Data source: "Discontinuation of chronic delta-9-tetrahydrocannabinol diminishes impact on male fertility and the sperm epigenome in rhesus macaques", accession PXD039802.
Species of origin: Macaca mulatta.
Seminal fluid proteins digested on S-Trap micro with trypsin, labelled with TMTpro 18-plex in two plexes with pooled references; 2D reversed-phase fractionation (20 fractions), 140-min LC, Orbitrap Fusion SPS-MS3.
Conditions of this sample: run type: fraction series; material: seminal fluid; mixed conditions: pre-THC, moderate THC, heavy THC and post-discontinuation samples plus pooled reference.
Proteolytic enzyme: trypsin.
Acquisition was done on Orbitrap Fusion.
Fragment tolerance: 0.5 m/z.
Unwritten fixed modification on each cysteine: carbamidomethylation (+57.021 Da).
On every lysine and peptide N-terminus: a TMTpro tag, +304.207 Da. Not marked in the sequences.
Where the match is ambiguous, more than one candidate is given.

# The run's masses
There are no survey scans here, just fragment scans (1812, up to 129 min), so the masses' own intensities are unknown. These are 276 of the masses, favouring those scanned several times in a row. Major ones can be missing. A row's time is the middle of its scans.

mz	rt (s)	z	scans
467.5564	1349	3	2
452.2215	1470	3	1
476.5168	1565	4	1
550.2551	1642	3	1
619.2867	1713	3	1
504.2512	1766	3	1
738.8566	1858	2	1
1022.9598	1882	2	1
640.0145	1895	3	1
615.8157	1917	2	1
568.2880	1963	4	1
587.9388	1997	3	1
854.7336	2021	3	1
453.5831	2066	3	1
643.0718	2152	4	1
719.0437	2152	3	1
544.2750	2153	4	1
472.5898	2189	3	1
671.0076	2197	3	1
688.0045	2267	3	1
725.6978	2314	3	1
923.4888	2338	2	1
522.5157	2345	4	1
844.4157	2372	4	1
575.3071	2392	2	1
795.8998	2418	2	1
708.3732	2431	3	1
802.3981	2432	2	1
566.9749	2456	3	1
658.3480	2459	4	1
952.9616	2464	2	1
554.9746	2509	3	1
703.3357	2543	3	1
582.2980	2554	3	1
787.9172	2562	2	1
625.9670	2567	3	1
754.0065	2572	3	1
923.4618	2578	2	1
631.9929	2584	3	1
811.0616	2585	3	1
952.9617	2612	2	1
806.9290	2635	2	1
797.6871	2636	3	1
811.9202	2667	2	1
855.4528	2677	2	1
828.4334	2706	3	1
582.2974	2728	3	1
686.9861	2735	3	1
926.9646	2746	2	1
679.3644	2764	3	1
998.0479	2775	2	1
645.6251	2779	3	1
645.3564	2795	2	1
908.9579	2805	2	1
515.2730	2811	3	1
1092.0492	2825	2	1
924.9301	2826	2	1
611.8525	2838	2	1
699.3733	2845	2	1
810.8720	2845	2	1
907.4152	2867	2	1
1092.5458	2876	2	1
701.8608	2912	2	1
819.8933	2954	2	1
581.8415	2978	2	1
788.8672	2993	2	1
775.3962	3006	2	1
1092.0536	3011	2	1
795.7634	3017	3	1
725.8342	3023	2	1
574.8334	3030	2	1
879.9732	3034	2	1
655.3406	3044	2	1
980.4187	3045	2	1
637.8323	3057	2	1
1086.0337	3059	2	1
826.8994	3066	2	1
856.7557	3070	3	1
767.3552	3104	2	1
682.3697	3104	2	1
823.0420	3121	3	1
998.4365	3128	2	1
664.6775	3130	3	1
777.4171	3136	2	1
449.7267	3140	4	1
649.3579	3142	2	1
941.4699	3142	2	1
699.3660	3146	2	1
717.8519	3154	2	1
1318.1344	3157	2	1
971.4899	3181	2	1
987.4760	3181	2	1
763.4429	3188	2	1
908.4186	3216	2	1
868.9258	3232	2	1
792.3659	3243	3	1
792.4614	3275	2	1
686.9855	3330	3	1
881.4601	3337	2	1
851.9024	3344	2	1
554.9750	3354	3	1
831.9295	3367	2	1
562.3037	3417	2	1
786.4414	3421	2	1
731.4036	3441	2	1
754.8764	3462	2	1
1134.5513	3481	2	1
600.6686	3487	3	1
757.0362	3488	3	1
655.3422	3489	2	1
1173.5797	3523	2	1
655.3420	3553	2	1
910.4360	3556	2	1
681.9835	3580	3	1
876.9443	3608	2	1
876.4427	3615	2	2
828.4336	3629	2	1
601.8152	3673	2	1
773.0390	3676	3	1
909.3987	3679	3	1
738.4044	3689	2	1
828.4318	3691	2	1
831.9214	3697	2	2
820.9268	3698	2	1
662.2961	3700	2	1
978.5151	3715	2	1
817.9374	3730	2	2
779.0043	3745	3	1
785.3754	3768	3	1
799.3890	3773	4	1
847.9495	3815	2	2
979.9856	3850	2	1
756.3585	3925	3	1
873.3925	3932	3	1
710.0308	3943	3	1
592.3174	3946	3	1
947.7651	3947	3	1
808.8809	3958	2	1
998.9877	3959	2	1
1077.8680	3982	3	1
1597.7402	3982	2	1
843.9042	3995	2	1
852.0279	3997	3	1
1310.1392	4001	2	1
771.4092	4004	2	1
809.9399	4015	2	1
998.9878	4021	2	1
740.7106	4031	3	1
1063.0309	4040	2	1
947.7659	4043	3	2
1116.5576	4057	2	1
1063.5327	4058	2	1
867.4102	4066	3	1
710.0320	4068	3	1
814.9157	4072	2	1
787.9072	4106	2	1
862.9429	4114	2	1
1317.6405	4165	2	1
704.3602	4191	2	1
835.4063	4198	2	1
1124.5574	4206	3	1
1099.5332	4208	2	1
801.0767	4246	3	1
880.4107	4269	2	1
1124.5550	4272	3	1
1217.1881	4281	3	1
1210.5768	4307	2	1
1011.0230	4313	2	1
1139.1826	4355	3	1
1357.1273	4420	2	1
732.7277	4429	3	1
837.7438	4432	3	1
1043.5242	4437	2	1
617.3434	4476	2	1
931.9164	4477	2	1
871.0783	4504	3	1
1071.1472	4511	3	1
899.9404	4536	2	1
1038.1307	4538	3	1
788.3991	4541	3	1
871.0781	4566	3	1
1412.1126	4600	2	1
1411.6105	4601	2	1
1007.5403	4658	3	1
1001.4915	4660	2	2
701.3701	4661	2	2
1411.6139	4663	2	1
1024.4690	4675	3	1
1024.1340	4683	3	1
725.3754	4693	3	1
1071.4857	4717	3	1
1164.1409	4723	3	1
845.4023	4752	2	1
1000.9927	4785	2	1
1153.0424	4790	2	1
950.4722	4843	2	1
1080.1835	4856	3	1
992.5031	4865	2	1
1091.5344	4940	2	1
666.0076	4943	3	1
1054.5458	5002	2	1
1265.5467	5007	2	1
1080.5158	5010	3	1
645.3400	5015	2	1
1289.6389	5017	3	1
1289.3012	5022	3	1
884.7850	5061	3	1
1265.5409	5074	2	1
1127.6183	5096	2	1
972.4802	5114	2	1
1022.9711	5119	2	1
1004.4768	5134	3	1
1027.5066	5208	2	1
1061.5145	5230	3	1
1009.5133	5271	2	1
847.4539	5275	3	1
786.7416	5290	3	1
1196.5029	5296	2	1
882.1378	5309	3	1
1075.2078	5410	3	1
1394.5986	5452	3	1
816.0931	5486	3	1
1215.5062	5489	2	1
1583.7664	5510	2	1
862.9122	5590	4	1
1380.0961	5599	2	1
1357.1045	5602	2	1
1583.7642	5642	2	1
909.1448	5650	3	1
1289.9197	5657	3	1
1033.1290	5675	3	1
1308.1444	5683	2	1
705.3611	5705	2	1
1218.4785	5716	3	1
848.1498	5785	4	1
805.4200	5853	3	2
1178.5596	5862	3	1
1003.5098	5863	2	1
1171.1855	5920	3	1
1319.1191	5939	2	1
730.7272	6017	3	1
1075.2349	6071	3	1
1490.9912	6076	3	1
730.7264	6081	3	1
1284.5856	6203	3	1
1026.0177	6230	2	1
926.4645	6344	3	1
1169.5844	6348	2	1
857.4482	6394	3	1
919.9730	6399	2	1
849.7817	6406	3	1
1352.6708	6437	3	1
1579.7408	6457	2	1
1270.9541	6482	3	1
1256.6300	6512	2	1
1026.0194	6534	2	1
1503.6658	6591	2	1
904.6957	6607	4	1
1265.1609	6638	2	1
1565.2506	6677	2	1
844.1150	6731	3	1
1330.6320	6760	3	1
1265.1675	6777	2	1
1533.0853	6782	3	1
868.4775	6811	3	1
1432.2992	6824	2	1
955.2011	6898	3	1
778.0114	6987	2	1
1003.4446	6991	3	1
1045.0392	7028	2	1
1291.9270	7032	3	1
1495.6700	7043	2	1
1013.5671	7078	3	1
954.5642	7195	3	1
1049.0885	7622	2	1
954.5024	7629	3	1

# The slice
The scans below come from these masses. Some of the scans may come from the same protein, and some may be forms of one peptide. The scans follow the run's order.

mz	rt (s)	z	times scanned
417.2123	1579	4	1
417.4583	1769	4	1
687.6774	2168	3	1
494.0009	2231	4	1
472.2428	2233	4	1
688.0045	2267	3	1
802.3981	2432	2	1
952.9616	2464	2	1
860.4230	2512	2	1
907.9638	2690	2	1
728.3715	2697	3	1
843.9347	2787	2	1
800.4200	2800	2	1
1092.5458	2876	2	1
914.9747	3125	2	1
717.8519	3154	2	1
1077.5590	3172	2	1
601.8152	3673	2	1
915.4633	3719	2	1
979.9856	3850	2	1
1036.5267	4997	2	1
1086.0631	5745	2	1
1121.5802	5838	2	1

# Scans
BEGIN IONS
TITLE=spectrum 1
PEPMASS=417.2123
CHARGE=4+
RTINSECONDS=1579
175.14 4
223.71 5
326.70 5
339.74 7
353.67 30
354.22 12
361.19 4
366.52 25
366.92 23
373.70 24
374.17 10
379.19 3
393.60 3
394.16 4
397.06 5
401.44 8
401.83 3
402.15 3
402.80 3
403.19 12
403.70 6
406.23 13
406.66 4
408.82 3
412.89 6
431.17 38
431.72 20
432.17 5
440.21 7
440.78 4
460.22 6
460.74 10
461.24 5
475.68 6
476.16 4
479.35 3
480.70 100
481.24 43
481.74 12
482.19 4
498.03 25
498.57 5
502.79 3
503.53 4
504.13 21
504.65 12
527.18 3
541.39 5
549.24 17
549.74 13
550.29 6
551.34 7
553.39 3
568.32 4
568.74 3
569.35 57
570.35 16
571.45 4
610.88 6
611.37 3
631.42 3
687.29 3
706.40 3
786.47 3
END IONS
Ions assigned:
y1 175.14
y6^2 373.70
y7^2 431.17
y8^2 480.70
y9^2 549.24
y9^3 366.52
b1 406.23
b2 569.35
b3 706.40
b3^2 353.67
b4^2 403.19
b5^2 460.74
b10^3 498.03
b2-H2O 551.34
b2 M+1 570.35
Leading candidate: TYHVDANDRDR (99%)
Source protein: Semenogelin II (A0A5F8AN13)

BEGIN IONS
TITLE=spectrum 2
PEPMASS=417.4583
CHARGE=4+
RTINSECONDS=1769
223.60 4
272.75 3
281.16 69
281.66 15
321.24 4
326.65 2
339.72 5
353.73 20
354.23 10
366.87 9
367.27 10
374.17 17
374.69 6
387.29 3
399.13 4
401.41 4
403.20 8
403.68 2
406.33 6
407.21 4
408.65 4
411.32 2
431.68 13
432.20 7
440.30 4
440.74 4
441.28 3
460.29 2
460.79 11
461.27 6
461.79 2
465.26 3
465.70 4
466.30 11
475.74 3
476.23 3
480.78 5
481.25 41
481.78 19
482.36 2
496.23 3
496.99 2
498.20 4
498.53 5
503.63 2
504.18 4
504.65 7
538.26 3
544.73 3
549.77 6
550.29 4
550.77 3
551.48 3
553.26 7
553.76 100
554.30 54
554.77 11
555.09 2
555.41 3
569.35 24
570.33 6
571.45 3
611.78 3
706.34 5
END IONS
Relative to scan 1, the neutral mass is about 0.98 Da heavier. Shared peaks include that scan's b1, b2, b3, b3^2, b4^2, b5^2, y6^2 and y9^3.
Ions assigned:
y4^2 281.16
y6^2 374.17
y7^2 431.68
y8^2 481.25
y9^3 366.87
b1 406.33
b2 569.35
b3 706.34
b3^2 353.73
b4^2 403.20
b5^2 460.79
b7^2 553.76
b2 M+1 570.33
Leading candidate: TYHVDAN[+0.9840]DRDR (90%)
Source protein: Semenogelin II (A0A5F8AN13)

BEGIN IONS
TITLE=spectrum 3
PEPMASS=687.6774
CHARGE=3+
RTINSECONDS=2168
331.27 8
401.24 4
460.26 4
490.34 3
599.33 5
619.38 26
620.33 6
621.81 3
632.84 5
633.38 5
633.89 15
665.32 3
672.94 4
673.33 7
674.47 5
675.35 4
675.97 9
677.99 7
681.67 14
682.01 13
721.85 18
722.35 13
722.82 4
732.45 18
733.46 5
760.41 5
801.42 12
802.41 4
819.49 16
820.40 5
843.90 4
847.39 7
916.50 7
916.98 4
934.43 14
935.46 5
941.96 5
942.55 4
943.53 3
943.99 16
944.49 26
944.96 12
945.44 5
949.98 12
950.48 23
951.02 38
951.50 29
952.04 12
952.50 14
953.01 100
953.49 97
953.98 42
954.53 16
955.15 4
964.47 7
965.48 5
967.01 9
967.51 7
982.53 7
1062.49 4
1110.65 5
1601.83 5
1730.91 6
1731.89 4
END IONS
Ions assigned:
y2 331.27
y3 460.26
y8 951.50
y10^2 621.81
y11^2 665.32
y12^2 721.85
b2 490.34
b3 619.38
b4 732.45
b5 819.49
b6 982.53
b7 1110.65
b8^2 599.33
b12 1601.83
b13 1730.91
b14^2 943.99
y5-NH3 673.33
y6-NH3 760.41
y7-NH3 847.39
y8-NH3 934.43
y9-NH3 1062.49
b6-H2O 964.47
b9-H2O^2 633.89
b12^2 or b5-H2O 801.42
precursor-H2O^3 681.67
b3 M+1 620.33
b4 M+1 733.46
b5 M+1 820.40
y8-NH3 M+1 935.46
b13 M+1 1731.89
Leading candidate: ANEISYQSSSTEERR (99%)
Source protein: Semenogelin II (A0A5F8AN13)

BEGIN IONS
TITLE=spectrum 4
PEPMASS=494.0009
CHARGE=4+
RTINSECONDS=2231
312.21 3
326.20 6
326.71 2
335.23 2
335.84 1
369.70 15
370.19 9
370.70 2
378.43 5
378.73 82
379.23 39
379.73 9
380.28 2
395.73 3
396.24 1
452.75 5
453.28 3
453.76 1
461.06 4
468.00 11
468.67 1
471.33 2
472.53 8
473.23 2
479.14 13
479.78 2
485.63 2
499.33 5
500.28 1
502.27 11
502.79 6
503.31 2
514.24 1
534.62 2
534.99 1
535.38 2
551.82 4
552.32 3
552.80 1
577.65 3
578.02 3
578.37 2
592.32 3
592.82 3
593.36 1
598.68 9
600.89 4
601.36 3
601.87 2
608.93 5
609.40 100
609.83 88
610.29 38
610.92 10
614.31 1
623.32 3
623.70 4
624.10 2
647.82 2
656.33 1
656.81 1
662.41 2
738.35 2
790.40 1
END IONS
Ions assigned:
y6^2 378.73
y10^2 592.32
b2 499.33
b3 662.41
b6^2 502.27
b7^2 551.82
b8^2 609.40
b2 M+1 500.28
Leading candidate: GHYQNVVDVREEHS (99%)
Source protein: Semenogelin II (A0A5F8AN13)

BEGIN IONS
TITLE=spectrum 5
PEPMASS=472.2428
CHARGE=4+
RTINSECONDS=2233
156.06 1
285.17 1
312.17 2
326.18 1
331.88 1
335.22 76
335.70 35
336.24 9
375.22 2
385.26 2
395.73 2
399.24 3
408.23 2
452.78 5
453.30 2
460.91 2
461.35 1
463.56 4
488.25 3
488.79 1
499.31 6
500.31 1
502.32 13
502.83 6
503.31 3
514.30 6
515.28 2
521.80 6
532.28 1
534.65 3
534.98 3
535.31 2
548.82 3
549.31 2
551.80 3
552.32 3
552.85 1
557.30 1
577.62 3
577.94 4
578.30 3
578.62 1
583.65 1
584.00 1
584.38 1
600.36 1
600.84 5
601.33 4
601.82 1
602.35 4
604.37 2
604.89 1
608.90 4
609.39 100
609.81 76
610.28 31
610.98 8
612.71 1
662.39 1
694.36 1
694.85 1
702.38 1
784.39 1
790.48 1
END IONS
Against scan 4, the neutral mass is about 87.03 Da lighter. The peaks in common include that scan's b2, b6^2, b7^2 and b8^2. Shifted by that mass, divided by the ion's charge: scan 4's y6^2 to 335.22 (y5^2 here), y10^2 to 548.82 (y9^2 here).
Ions assigned:
y5^2 335.22
y9^2 548.82
b2 499.31
b5^2 452.78
b6^2 502.32
b7^2 551.80
b8^2 609.39
b2 M+1 500.31
Leading candidate: GHYQNVVDVREEH (99%)
Source protein: Semenogelin II (A0A5F8AN13)

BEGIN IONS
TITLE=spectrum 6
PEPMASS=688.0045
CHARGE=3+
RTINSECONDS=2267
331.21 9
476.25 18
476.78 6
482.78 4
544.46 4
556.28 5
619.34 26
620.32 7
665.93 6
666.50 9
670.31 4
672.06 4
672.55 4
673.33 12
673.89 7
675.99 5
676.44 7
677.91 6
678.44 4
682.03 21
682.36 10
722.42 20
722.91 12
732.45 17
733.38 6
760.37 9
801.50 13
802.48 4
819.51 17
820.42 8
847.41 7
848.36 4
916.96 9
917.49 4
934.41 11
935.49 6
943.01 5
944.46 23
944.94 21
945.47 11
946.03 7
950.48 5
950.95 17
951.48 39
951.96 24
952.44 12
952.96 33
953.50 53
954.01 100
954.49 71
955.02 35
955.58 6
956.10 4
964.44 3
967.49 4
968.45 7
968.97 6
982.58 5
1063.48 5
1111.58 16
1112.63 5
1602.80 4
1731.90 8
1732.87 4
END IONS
Compared with scan 3, this peptide measures about 0.98 Da heavier. Recurring here: that scan's b3, b4, b5, b6, b14^2, y2 and y8.
Ions assigned:
y2 331.21
y8 951.48
y8^2 476.25
y11^2 665.93
y12^2 722.42
b3 619.34
b4 732.45
b5 819.51
b6 982.58
b7 1111.58
b7^2 556.28
b12 1602.80
b13 1731.90
b14^2 944.46
y5-NH3 673.33
y6-NH3 760.37
y7-NH3 847.41
y8-NH3 934.41
y9-NH3 1063.48
b5-H2O 801.50
b6-H2O 964.44
b10-H2O^2 677.91
a6 954.49
precursor-H2O^3 682.03
b3 M+1 620.32
b4 M+1 733.38
b5 M+1 820.42
y7-NH3 M+1 848.36
b7 M+1 1112.63
b13 M+1 1732.87
Leading candidate: ANEISYQ[+0.9840]SSSTEERR (98%)
Source protein: Semenogelin II (A0A5F8AN13)

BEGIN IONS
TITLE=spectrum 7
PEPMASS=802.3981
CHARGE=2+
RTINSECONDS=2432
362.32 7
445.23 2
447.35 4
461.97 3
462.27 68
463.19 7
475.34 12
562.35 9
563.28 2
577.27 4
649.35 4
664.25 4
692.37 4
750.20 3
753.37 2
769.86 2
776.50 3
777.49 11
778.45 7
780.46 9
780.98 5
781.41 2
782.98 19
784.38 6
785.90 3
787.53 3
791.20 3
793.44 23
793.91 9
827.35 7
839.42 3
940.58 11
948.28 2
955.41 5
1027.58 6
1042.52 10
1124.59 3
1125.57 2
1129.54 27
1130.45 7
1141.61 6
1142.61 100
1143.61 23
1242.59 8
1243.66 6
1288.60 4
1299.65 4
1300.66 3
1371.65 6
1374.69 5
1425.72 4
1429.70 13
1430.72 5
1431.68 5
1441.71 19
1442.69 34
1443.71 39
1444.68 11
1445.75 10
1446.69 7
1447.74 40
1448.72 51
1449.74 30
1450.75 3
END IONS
Ions assigned:
y4 462.27
y5 577.27
y6 664.25
y7 827.35
y8 955.41
y9 1042.52
y10 1129.54
y11 1242.59
b1 362.32
b2 475.34
b3 562.35
b4 649.35
b5 777.49
b6 940.58
b7 1027.58
b8 1142.61
b9 1243.66
b10 1300.66
b11 1429.70
y4-NH3 445.23
b8-H2O 1124.59
a2 447.35
precursor-H2O^2 793.44
y4 M+1 463.19
b3 M+1 563.28
b5 M+1 778.45
y10 M+1 1130.45
b8 M+1 1143.61
b11 M+1 1430.72
Leading candidate: GISSQYSN[+0.9840]TGER (99%)
Source protein: Semenogelin II (A0A5F8AN13)

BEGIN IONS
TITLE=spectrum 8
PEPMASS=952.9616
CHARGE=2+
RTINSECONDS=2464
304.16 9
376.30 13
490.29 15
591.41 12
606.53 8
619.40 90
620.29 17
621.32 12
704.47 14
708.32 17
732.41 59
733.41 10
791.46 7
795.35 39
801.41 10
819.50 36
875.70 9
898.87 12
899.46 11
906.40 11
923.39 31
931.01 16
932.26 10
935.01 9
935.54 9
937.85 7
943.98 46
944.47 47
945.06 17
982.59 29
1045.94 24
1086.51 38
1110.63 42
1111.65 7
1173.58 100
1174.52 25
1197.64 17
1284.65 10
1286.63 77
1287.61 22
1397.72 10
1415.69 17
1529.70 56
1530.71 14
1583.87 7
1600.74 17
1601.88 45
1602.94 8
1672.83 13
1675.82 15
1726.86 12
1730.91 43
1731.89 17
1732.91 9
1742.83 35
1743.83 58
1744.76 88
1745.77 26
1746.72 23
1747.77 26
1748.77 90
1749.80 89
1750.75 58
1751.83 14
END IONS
Compared with scan 3, the neutral mass is about 156.10 Da lighter. Shared peaks include scan 3's b2, b3, b4, b5, b6, b7, b12 and b13. Moved by the same mass: scan 3's y3 to 304.16 (y2 here), y8 to 795.35 (y7 here).
Ions assigned:
y2 304.16
y5 621.32
y6 708.32
y7 795.35
y8 923.39
y9 1086.51
y10 1173.58
y11 1286.63
y12 1415.69
y13 1529.70
b1 376.30
b2 490.29
b3 619.40
b4 732.41
b5 819.50
b6 982.59
b7 1110.63
b8 1197.64
b9 1284.65
b12 1601.88
b13 1730.91
y8-NH3 906.40
y12-H2O 1397.72
b5-H2O 801.41
b12-H2O 1583.87
a3 591.41
a4 704.47
a5 791.46
precursor-H2O^2 943.98
b3 M+1 620.29
b4 M+1 733.41
b7 M+1 1111.65
y10 M+1 1174.52
y11 M+1 1287.61
y13 M+1 1530.71
b12 M+1 1602.94
b13 M+1 1731.89
Leading candidate: ANEISYQSSSTEER (99%)
Source protein: Semenogelin II (A0A5F8AN13)

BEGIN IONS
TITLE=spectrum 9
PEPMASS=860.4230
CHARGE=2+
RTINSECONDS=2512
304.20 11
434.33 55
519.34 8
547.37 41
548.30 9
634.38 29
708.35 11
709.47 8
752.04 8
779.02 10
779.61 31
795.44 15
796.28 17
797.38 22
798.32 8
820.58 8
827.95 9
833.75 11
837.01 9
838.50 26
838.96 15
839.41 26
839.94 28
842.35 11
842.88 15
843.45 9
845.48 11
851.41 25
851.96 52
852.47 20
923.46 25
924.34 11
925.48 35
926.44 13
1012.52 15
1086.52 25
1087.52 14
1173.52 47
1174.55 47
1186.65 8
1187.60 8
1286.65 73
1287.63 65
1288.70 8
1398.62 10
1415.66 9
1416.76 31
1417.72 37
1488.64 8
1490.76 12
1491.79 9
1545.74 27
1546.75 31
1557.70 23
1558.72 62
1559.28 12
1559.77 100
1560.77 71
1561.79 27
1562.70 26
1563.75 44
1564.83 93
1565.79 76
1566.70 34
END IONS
Compared with scan 8, this peptide measures about 185.08 Da lighter. Shared peaks include that scan's y2, y6, y7, y8, y9, y10 and y11. Moved by the same mass: that scan's b3 to 434.33 (b1 here), b4 to 547.37 (b2 here), b5 to 634.38 (b3 here), b6 to 797.38 (b4 here), b7 to 925.48 (b5 here).
Ions assigned:
y2 304.20
y6 708.35
y7 795.44
y8 923.46
y9 1086.52
y10 1173.52
y11 1286.65
b1 434.33
b2 547.37
b3 634.38
b4 797.38
b5 925.48
b6 1012.52
b8 1186.65
b10 1416.76
b11 1545.74
b10-H2O 1398.62
a2 519.34
precursor-H2O^2 851.41
b2 M+1 548.30
b4 M+1 798.32
y8 M+1 924.34
b5 M+1 926.44
y9 M+1 1087.52
b11 M+1 1546.75
Leading candidate: EISYQSSSTEER (99%)
Source protein: Semenogelin II (A0A5F8AN13)

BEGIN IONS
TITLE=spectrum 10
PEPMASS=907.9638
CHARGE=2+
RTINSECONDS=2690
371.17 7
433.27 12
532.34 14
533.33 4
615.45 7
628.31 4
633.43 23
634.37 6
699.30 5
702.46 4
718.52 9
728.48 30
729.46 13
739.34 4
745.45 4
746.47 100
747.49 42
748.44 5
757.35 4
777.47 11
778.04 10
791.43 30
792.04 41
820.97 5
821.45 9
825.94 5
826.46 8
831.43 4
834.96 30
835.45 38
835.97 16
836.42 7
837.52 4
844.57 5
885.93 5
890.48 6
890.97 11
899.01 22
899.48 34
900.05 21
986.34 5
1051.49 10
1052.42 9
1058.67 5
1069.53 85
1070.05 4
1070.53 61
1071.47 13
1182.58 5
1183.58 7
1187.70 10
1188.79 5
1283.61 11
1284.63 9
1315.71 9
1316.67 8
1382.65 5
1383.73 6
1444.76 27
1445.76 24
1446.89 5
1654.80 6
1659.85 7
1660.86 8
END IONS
Ions assigned:
y3 371.17
y5 628.31
y6 757.35
y9 1069.53
y10 1182.58
y11 1283.61
y12 1382.65
b1 433.27
b2 532.34
b3 633.43
b4 746.47
b7 1058.67
b8 1187.70
b9 1315.71
b10 1444.76
b11^2 791.43
b12^2 834.96
y6-H2O 739.34
y9-H2O 1051.49
b3-H2O 615.45
b4-H2O 728.48
b5-NH3 826.46
a4 718.52
precursor-H2O^2 899.01
b2 M+1 533.33
b3 M+1 634.37
b4 M+1 747.49
b8 M+1 1188.79
y11 M+1 1284.63
b9 M+1 1316.67
b10 M+1 1445.76
Leading candidate: QVTIPSQEQEHSQ (99%)
Source protein: Semenogelin II (A0A5F8AN13)

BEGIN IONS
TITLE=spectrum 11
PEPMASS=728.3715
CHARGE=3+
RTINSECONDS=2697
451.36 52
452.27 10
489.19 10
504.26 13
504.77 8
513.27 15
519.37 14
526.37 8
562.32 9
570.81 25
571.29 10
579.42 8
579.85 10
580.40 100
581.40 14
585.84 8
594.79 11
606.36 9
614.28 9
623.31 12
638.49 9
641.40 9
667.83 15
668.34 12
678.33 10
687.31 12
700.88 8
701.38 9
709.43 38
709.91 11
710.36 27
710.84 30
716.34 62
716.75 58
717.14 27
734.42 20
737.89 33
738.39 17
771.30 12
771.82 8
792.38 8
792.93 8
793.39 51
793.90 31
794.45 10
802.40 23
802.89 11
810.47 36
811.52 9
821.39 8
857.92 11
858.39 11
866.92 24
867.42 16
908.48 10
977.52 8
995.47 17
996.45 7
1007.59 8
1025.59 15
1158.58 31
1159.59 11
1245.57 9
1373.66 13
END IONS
Ions assigned:
y1 451.36
y2 580.40
y3 709.43
y4 810.47
y6 1025.59
y6^2 513.27
y7^2 594.79
y8^2 638.49
b2 519.37
b3 606.36
b4 734.42
b5 821.39
b6 908.48
b7 995.47
b8 1158.58
b8^2 579.85
b9 1245.57
b9^2 623.31
b10 1373.66
b10^2 687.31
b11^2 737.89
b12^2 802.40
b13^2 866.92
y6-H2O 1007.59
y7-H2O^2 585.84
b7-H2O 977.52
b8-H2O^2 570.81
b9-H2O^2 614.28
b10-H2O^2 678.33
b13-H2O^2 857.92
b4-H2O or y10-H2O^2 716.34
y1 M+1 452.27
y2 M+1 581.40
y4 M+1 811.52
b7 M+1 996.45
b8 M+1 1159.59
Leading candidate: DVSQSSSYSQTEEK (99%)
Source protein: Semenogelin II (A0A5F8AN13)

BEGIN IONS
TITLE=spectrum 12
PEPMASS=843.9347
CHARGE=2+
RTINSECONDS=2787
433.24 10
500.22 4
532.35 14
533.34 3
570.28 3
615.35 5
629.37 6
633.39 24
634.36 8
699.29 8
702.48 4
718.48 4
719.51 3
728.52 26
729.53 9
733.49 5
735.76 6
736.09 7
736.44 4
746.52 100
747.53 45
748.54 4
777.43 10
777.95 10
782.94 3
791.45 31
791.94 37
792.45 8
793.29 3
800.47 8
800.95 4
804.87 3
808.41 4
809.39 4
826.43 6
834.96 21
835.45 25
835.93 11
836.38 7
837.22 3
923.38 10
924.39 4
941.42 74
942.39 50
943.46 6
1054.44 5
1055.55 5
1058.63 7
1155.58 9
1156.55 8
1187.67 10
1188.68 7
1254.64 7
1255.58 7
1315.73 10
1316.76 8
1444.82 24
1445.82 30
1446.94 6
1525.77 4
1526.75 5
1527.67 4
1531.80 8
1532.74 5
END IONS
Relative to scan 10, this peptide measures about 128.06 Da lighter. The peaks in common include scan 10's b2, b3, b4, b7, b8, b9, b10 and b11^2. Moved by the same mass: that scan's y5 to 500.22 (y4 here), y6 to 629.37 (y5 here), y9 to 941.42 (y8 here), y10 to 1054.44 (y9 here), y11 to 1155.58 (y10 here).
Ions assigned:
y4 500.22
y5 629.37
y8 941.42
y9 1054.44
y10 1155.58
y11 1254.64
b1 433.24
b2 532.35
b3 633.39
b4 746.52
b7 1058.63
b8 1187.67
b9 1315.73
b10 1444.82
b11^2 791.45
y8-H2O 923.38
b3-H2O 615.35
b4-H2O 728.52
a4 718.48
precursor-H2O^2 834.96
b2 M+1 533.34
b3 M+1 634.36
b4 M+1 747.53
y8 M+1 942.39
y10 M+1 1156.55
b8 M+1 1188.68
y11 M+1 1255.58
b9 M+1 1316.76
Leading candidate: QVTIPSQEQEHS (99%)
Source protein: Semenogelin II (A0A5F8AN13)

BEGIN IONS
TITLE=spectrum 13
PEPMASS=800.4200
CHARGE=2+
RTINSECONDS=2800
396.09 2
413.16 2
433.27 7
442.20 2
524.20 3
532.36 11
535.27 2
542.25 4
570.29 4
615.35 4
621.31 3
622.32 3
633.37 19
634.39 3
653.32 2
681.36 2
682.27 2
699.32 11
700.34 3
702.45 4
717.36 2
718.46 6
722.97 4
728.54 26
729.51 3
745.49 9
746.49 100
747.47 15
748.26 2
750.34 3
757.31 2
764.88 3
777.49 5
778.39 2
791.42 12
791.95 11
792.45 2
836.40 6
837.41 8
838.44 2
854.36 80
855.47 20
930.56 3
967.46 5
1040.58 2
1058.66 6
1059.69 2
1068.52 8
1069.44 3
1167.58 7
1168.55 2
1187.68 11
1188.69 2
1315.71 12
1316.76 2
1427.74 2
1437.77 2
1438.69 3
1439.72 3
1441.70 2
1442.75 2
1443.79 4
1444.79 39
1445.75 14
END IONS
Against scan 12, the neutral mass is about 87.03 Da lighter. Shared peaks include that scan's b1, b2, b3, b4, b7, b8, b9 and b10. Moved by the same mass: that scan's y4 to 413.16 (y3 here), y5 to 542.25 (y4 here), y8 to 854.36 (y7 here), y9 to 967.46 (y8 here), y10 to 1068.52 (y9 here).
Ions assigned:
y3 413.16
y4 542.25
y6 757.31
y7 854.36
y8 967.46
y9 1068.52
y10 1167.58
b1 433.27
b2 532.36
b3 633.37
b4 746.49
b6 930.56
b7 1058.66
b8 1187.68
b9 1315.71
b10 1444.79
y3-NH3 396.09
y4-H2O 524.20
y7-H2O 836.40
y7-NH3 837.41
b3-H2O 615.35
b4-H2O 728.54
b7-H2O 1040.58
b10-NH3 1427.74
a4 718.46
precursor-H2O^2 791.42
b3 M+1 634.39
b4 M+1 747.47
y7-NH3 M+1 838.44
y7 M+1 855.47
b7 M+1 1059.69
y9 M+1 1069.44
y10 M+1 1168.55
b8 M+1 1188.69
b9 M+1 1316.76
b10 M+1 1445.75
Leading candidate: QVTIPSQEQEH (99%)
Source protein: Semenogelin II (A0A5F8AN13)

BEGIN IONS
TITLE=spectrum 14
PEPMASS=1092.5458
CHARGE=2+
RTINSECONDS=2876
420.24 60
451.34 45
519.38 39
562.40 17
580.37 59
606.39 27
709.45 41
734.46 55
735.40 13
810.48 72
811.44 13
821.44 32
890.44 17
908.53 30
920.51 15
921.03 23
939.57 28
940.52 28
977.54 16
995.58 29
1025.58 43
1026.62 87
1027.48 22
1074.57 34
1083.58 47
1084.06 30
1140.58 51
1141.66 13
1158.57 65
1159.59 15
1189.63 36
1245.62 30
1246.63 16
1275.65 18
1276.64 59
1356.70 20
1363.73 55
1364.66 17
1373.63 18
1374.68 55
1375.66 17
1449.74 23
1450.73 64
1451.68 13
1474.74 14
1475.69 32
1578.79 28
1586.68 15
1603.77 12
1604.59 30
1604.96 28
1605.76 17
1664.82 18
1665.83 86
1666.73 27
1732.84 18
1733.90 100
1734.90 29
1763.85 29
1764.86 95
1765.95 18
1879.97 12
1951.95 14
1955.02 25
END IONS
Relative to scan 11, the neutral mass is about 0.98 Da heavier. The peaks in common include that scan's b6, b7, b8, b9, y1, y2, y3 and y4.
Ions assigned:
y1 451.34
y2 580.37
y3 709.45
y4 810.48
y5 939.57
y6 1026.62
y7 1189.63
y8 1276.64
y9 1363.73
y10 1450.73
y11 1578.79
y12 1665.83
y13 1764.86
b1 420.24
b2 519.38
b3 606.39
b4 734.46
b5 821.44
b6 908.53
b7 995.58
b8 1158.57
b9 1245.62
b10 1374.68
b11 1475.69
b13 1733.90
y2-H2O 562.40
b6-H2O 890.44
b7-H2O 977.54
b8-H2O 1140.58
b10-H2O 1356.70
b12-H2O 1586.68
precursor-H2O^2 1083.58
b4 M+1 735.40
y4 M+1 811.44
y6 M+1 1027.48
b8-H2O M+1 1141.66
b8 M+1 1159.59
b9 M+1 1246.63
y9 M+1 1364.66
b10 M+1 1375.66
y10 M+1 1451.68
y12 M+1 1666.73
b13 M+1 1734.90
y13 M+1 1765.95
Leading candidate: DVSQSSSYSQ[+0.9840]TEEK (98%)
Source protein: Semenogelin II (A0A5F8AN13)

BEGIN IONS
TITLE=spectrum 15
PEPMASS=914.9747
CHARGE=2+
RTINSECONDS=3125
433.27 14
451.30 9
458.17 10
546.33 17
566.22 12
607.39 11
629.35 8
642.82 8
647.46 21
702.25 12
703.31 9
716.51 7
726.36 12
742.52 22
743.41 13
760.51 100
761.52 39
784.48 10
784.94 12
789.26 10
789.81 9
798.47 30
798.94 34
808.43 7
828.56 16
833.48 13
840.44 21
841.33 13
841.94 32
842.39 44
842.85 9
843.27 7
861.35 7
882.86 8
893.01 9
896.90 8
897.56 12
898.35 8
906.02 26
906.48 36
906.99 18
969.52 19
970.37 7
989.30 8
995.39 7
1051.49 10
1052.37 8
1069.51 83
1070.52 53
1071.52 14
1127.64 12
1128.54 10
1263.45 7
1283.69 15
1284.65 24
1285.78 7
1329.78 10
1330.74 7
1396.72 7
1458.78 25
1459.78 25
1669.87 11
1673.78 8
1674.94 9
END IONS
Ions assigned:
y9 1069.51
y11 1283.69
y12 1396.72
b1 433.27
b2 546.33
b3 647.46
b4 760.51
b9 1329.78
b10 1458.78
b11^2 798.47
b12^2 842.39
y9-H2O 1051.49
b3-H2O 629.35
b4-H2O 742.52
b5-NH3 840.44
precursor-H2O^2 906.02
b4 M+1 761.52
b5-NH3 M+1 841.33
y9-H2O M+1 1052.37
y9 M+1 1070.52
b9 M+1 1330.74
b10 M+1 1459.78
Leading candidate: QITIPSQEQEHSQ (99%)
Source protein: Semenogelin II (A0A5F8AN13)

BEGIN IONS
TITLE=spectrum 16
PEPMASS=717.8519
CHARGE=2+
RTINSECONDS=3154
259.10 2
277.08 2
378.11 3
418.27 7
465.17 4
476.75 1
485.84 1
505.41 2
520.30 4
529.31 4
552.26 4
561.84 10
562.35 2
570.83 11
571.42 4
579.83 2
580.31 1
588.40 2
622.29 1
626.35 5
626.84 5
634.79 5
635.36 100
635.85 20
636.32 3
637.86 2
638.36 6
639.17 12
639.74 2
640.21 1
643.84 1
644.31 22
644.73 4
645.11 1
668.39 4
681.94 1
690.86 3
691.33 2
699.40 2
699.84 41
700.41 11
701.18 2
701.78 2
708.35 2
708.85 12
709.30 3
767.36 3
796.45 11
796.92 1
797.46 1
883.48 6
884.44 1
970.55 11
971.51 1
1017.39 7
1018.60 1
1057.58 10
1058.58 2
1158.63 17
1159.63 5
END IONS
Ions assigned:
y2 277.08
y3 378.11
y4 465.17
y5 552.26
y6 639.17
y7 767.36
y9 1017.39
b1 418.27
b3 668.39
b4 796.45
b5 883.48
b6 970.55
b7 1057.58
b8 1158.63
precursor-H2O^2 708.85
b5 M+1 884.44
b6 M+1 971.51
b7 M+1 1058.58
b8 M+1 1159.63
Leading candidate: ISYQSSSTEE (99%)
Source protein: Semenogelin II (A0A5F8AN13)

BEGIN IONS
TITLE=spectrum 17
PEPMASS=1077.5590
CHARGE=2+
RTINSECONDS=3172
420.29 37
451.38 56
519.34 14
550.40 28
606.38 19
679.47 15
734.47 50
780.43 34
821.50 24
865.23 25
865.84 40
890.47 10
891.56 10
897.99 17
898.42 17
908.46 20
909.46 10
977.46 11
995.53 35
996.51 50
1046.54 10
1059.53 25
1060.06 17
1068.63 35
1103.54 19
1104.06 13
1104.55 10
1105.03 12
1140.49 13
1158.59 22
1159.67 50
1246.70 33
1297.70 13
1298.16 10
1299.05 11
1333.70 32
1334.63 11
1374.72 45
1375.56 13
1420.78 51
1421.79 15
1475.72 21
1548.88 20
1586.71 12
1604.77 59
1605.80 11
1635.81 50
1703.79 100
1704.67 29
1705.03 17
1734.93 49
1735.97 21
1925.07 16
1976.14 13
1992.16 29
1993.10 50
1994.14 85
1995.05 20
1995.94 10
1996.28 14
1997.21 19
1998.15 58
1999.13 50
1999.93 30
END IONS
Ions assigned:
y1 451.38
y2 550.40
y3 679.47
y4 780.43
y6 996.51
y7 1159.67
y8 1246.70
y9 1333.70
y10 1420.78
y11 1548.88
y12 1635.81
y13 1734.93
b1 420.29
b2 519.34
b3 606.38
b4 734.47
b5 821.50
b6 908.46
b7 995.53
b8 1158.59
b10 1374.72
b11 1475.72
b12 1604.77
b13 1703.79
b6-H2O 890.47
b7-H2O 977.46
b12-H2O 1586.71
y5-H2O or b6-NH3 891.56
precursor-H2O^2 1068.63
y9 M+1 1334.63
b10 M+1 1375.56
y10 M+1 1421.79
b12 M+1 1605.80
b13 M+1 1704.67
y13 M+1 1735.97
Leading candidate: DVSQSSSYSQ[+0.9840]TEVK (99%)
Source protein: Semenogelin II (A0A5F8AN13)

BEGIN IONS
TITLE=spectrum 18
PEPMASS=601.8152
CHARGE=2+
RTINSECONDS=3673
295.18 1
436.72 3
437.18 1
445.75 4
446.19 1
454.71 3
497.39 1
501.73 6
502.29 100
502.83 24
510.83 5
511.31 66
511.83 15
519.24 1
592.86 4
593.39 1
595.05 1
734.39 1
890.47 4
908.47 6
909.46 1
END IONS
Ions assigned:
y2 295.18
b4 734.39
b6 908.47
b6-H2O 890.47
precursor-H2O^2 592.86
b6 M+1 909.46
Leading candidate: DVSQSSIY (75%); else anything else (25%)
Source protein: Semenogelin II (A0A5F8AN13), if the peptide is right

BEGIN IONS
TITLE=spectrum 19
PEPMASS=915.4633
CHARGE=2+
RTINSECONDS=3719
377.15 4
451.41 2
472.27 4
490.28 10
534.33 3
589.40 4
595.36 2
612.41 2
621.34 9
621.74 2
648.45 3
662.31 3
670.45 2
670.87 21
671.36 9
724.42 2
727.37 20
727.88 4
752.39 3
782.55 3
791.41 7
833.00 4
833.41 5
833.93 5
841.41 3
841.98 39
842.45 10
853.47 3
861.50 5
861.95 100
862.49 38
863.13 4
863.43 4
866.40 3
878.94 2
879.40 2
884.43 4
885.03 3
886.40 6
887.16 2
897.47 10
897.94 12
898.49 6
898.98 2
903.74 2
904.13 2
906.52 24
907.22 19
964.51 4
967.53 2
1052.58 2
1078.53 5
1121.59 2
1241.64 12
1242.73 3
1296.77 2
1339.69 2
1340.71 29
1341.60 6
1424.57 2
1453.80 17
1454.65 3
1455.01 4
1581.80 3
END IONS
Ions assigned:
y3 377.15
y4 490.28
y5 589.40
y6 752.39
y7 866.40
y8 967.53
y12 1296.77
b2 534.33
b4 648.45
b7 964.51
b9 1241.64
b10 1340.71
b11 1453.80
b12 1581.80
y4-H2O 472.27
precursor-H2O^2 906.52
precursor-NH3^2 907.22
b9 M+1 1242.73
b10 M+1 1341.60
b11 M+1 1454.65
Leading candidate: TQGGSQTNYVLQTE (99%)
Source protein: Semenogelin II (A0A5F8AN13)

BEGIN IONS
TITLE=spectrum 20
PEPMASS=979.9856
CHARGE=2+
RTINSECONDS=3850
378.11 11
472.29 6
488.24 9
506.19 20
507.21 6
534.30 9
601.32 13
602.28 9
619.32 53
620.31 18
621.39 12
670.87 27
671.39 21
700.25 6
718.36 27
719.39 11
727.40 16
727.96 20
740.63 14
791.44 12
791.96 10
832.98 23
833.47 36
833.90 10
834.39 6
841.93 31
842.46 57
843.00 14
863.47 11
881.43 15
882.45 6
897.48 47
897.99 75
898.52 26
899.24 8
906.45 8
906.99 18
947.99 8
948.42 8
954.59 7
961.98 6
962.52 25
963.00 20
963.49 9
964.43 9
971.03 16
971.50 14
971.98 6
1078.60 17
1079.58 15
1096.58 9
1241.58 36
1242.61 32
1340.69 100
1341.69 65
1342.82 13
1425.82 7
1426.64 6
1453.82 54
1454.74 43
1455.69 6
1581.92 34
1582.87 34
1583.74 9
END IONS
Compared with scan 19, the neutral mass is about 129.04 Da heavier. Recurring here: that scan's b2, b9, b10, b11 and b12. Moved by the same mass: scan 19's y3 to 506.19 (y4 here), y4 to 619.32 (y5 here), y6 to 881.43 (y7 here), y8 to 1096.58 (y9 here).
Ions assigned:
y3 378.11
y4 506.19
y5 619.32
y7 881.43
y9 1096.58
b2 534.30
b6 863.47
b8 1078.60
b9 1241.58
b10 1340.69
b11 1453.82
b12 1581.92
y4-H2O 488.24
y5-H2O 601.32
y6-H2O 700.25
y6 or b5-NH3 718.36
precursor-H2O^2 971.03
y4 M+1 507.21
y5 M+1 620.31
y7 M+1 882.45
b8 M+1 1079.58
b9 M+1 1242.61
b10 M+1 1341.69
b11 M+1 1454.74
b12 M+1 1582.87
Leading candidate: TQGGSQTNYVLQTEE (99%)
Source protein: Semenogelin II (A0A5F8AN13)

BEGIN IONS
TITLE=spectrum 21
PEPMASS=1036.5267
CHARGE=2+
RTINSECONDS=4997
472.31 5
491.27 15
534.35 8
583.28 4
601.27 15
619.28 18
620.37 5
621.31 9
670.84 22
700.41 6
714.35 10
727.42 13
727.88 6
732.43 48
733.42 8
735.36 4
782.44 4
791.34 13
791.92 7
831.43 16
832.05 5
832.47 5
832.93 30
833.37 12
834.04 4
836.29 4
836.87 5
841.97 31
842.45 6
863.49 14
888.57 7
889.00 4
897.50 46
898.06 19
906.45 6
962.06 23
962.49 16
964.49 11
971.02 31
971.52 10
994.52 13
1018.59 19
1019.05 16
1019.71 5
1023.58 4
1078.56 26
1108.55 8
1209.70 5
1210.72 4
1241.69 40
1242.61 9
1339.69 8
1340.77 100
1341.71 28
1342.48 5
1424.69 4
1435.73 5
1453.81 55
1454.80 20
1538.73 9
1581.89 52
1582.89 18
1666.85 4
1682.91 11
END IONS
Compared with scan 20, the neutral mass is about 113.08 Da heavier. The peaks in common include that scan's b2, b6, b8, b9, b10, b11 and b12. Shifted by that mass: scan 20's y3 to 491.27 (y4 here), y4 to 619.28 (y5 here), y5 to 732.43 (y6 here), y7 to 994.52 (y8 here), y9 to 1209.70 (y10 here).
Ions assigned:
y4 491.27
y5 619.28
y6 732.43
y7 831.43
y8 994.52
y9 1108.55
y10 1209.70
y12 1424.69
y14 1538.73
y15 1666.85
b2 534.35
b5 735.36
b6 863.49
b7 964.49
b8 1078.56
b9 1241.69
b10 1340.77
b11 1453.81
b12 1581.89
b13 1682.91
y5-H2O 601.27
y6-H2O 714.35
b11-H2O 1435.73
y6 M+1 733.42
y10 M+1 1210.72
b9 M+1 1242.61
b10 M+1 1341.71
b11 M+1 1454.80
b12 M+1 1582.89
Leading candidate: TQGGSQTNYVLQTEEL (99%)
Source protein: Semenogelin II (A0A5F8AN13)

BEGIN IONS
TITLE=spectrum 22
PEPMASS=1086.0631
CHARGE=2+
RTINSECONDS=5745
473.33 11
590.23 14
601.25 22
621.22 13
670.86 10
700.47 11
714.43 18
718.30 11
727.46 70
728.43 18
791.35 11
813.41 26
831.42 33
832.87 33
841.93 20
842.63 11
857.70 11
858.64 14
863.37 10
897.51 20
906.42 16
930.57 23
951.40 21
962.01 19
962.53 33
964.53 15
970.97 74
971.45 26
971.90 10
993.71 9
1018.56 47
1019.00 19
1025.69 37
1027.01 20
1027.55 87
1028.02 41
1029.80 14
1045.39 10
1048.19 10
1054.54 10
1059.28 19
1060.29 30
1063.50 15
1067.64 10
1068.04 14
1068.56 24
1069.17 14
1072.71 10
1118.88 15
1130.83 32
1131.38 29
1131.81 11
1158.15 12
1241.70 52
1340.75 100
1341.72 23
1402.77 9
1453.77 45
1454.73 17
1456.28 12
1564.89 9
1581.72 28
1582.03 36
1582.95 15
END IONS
Relative to scan 21, this peptide measures about 99.07 Da heavier. Recurring here: scan 21's b6, b7, b9, b10, b11 and b12. Shifted by that mass: scan 21's y4 to 590.23 (y5 here), y6 to 831.42 (y7 here), y7 to 930.57 (y8 here).
Ions assigned:
y5 590.23
y7 831.42
y8 930.57
b6 863.37
b7 964.53
b9 1241.70
b10 1340.75
b11 1453.77
b12 1581.72
b12-NH3 1564.89
y6 or b5-NH3 718.30
b10 M+1 1341.72
b11 M+1 1454.73
Leading candidate: TQGGSQTNYVLQTEELV (90%)
Source protein: Semenogelin II (A0A5F8AN13)

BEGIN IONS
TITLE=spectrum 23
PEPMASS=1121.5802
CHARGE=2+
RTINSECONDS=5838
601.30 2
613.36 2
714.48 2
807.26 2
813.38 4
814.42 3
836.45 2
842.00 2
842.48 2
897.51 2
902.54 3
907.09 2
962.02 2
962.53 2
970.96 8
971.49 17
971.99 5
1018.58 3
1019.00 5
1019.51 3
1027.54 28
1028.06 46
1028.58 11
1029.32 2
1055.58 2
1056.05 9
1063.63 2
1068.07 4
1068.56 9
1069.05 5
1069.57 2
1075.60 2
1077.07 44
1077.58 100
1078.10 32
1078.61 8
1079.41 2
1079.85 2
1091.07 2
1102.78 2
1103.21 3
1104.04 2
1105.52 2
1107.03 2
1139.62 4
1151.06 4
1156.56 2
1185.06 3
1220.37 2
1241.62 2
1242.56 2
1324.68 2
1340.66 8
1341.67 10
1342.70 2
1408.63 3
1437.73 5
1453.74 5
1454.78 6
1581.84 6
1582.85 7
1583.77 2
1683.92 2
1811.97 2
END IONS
Relative to scan 22, this peptide measures about 71.03 Da heavier. Recurring here: that scan's b9, b10, b11 and b12. Shifted by that mass: scan 22's y7 to 902.54 (y8 here).
Ions assigned:
y8 902.54
b9 1241.62
b10 1340.66
b11 1453.74
b12 1581.84
b14 1811.97
b9 M+1 1242.56
b12 M+1 1582.85
Leading candidate: TQGGSQTNYVLQTEELVA (90%)
Source protein: Semenogelin II (A0A5F8AN13)

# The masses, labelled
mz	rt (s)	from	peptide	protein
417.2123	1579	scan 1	TYHVDANDRDR	Semenogelin II (A0A5F8AN13)
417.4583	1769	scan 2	TYHVDAN[+0.9840]DRDR	Semenogelin II (A0A5F8AN13)
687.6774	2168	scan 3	ANEISYQSSSTEERR	Semenogelin II (A0A5F8AN13)
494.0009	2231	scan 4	GHYQNVVDVREEHS	Semenogelin II (A0A5F8AN13)
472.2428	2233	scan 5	GHYQNVVDVREEH	Semenogelin II (A0A5F8AN13)
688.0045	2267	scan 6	ANEISYQ[+0.9840]SSSTEERR	Semenogelin II (A0A5F8AN13)
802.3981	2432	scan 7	GISSQYSN[+0.9840]TGER	Semenogelin II (A0A5F8AN13)
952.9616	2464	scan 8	ANEISYQSSSTEER	Semenogelin II (A0A5F8AN13)
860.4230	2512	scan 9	EISYQSSSTEER	Semenogelin II (A0A5F8AN13)
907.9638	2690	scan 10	QVTIPSQEQEHSQ	Semenogelin II (A0A5F8AN13)
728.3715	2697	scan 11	DVSQSSSYSQTEEK	Semenogelin II (A0A5F8AN13)
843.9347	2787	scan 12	QVTIPSQEQEHS	Semenogelin II (A0A5F8AN13)
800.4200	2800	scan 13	QVTIPSQEQEH	Semenogelin II (A0A5F8AN13)
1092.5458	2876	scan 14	DVSQSSSYSQ[+0.9840]TEEK	Semenogelin II (A0A5F8AN13)
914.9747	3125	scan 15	QITIPSQEQEHSQ	Semenogelin II (A0A5F8AN13)
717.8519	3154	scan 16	ISYQSSSTEE	Semenogelin II (A0A5F8AN13)
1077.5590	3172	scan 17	DVSQSSSYSQ[+0.9840]TEVK	Semenogelin II (A0A5F8AN13)
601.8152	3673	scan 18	DVSQSSIY (uncertain)	Semenogelin II (A0A5F8AN13), if the peptide is right
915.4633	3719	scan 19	TQGGSQTNYVLQTE	Semenogelin II (A0A5F8AN13)
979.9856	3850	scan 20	TQGGSQTNYVLQTEE	Semenogelin II (A0A5F8AN13)
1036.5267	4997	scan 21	TQGGSQTNYVLQTEEL	Semenogelin II (A0A5F8AN13)
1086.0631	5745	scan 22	TQGGSQTNYVLQTEELV	Semenogelin II (A0A5F8AN13)
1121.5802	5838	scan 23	TQGGSQTNYVLQTEELVA	Semenogelin II (A0A5F8AN13)

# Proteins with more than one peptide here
- Scans 1, 2, 3, 4, 5, 6, 7, 8, 9, 10, 11, 12, 13, 14, 15, 16, 17, 19, 20, 21, 22 and 23: 19 peptides of Semenogelin II (A0A5F8AN13). These scans cover residues 62-72, 148-159, 180-197, 212-225, 302-315, 323-335, 337-351, 383-395 and 542-555 of its 756 residues. Scan 18 may belong here too.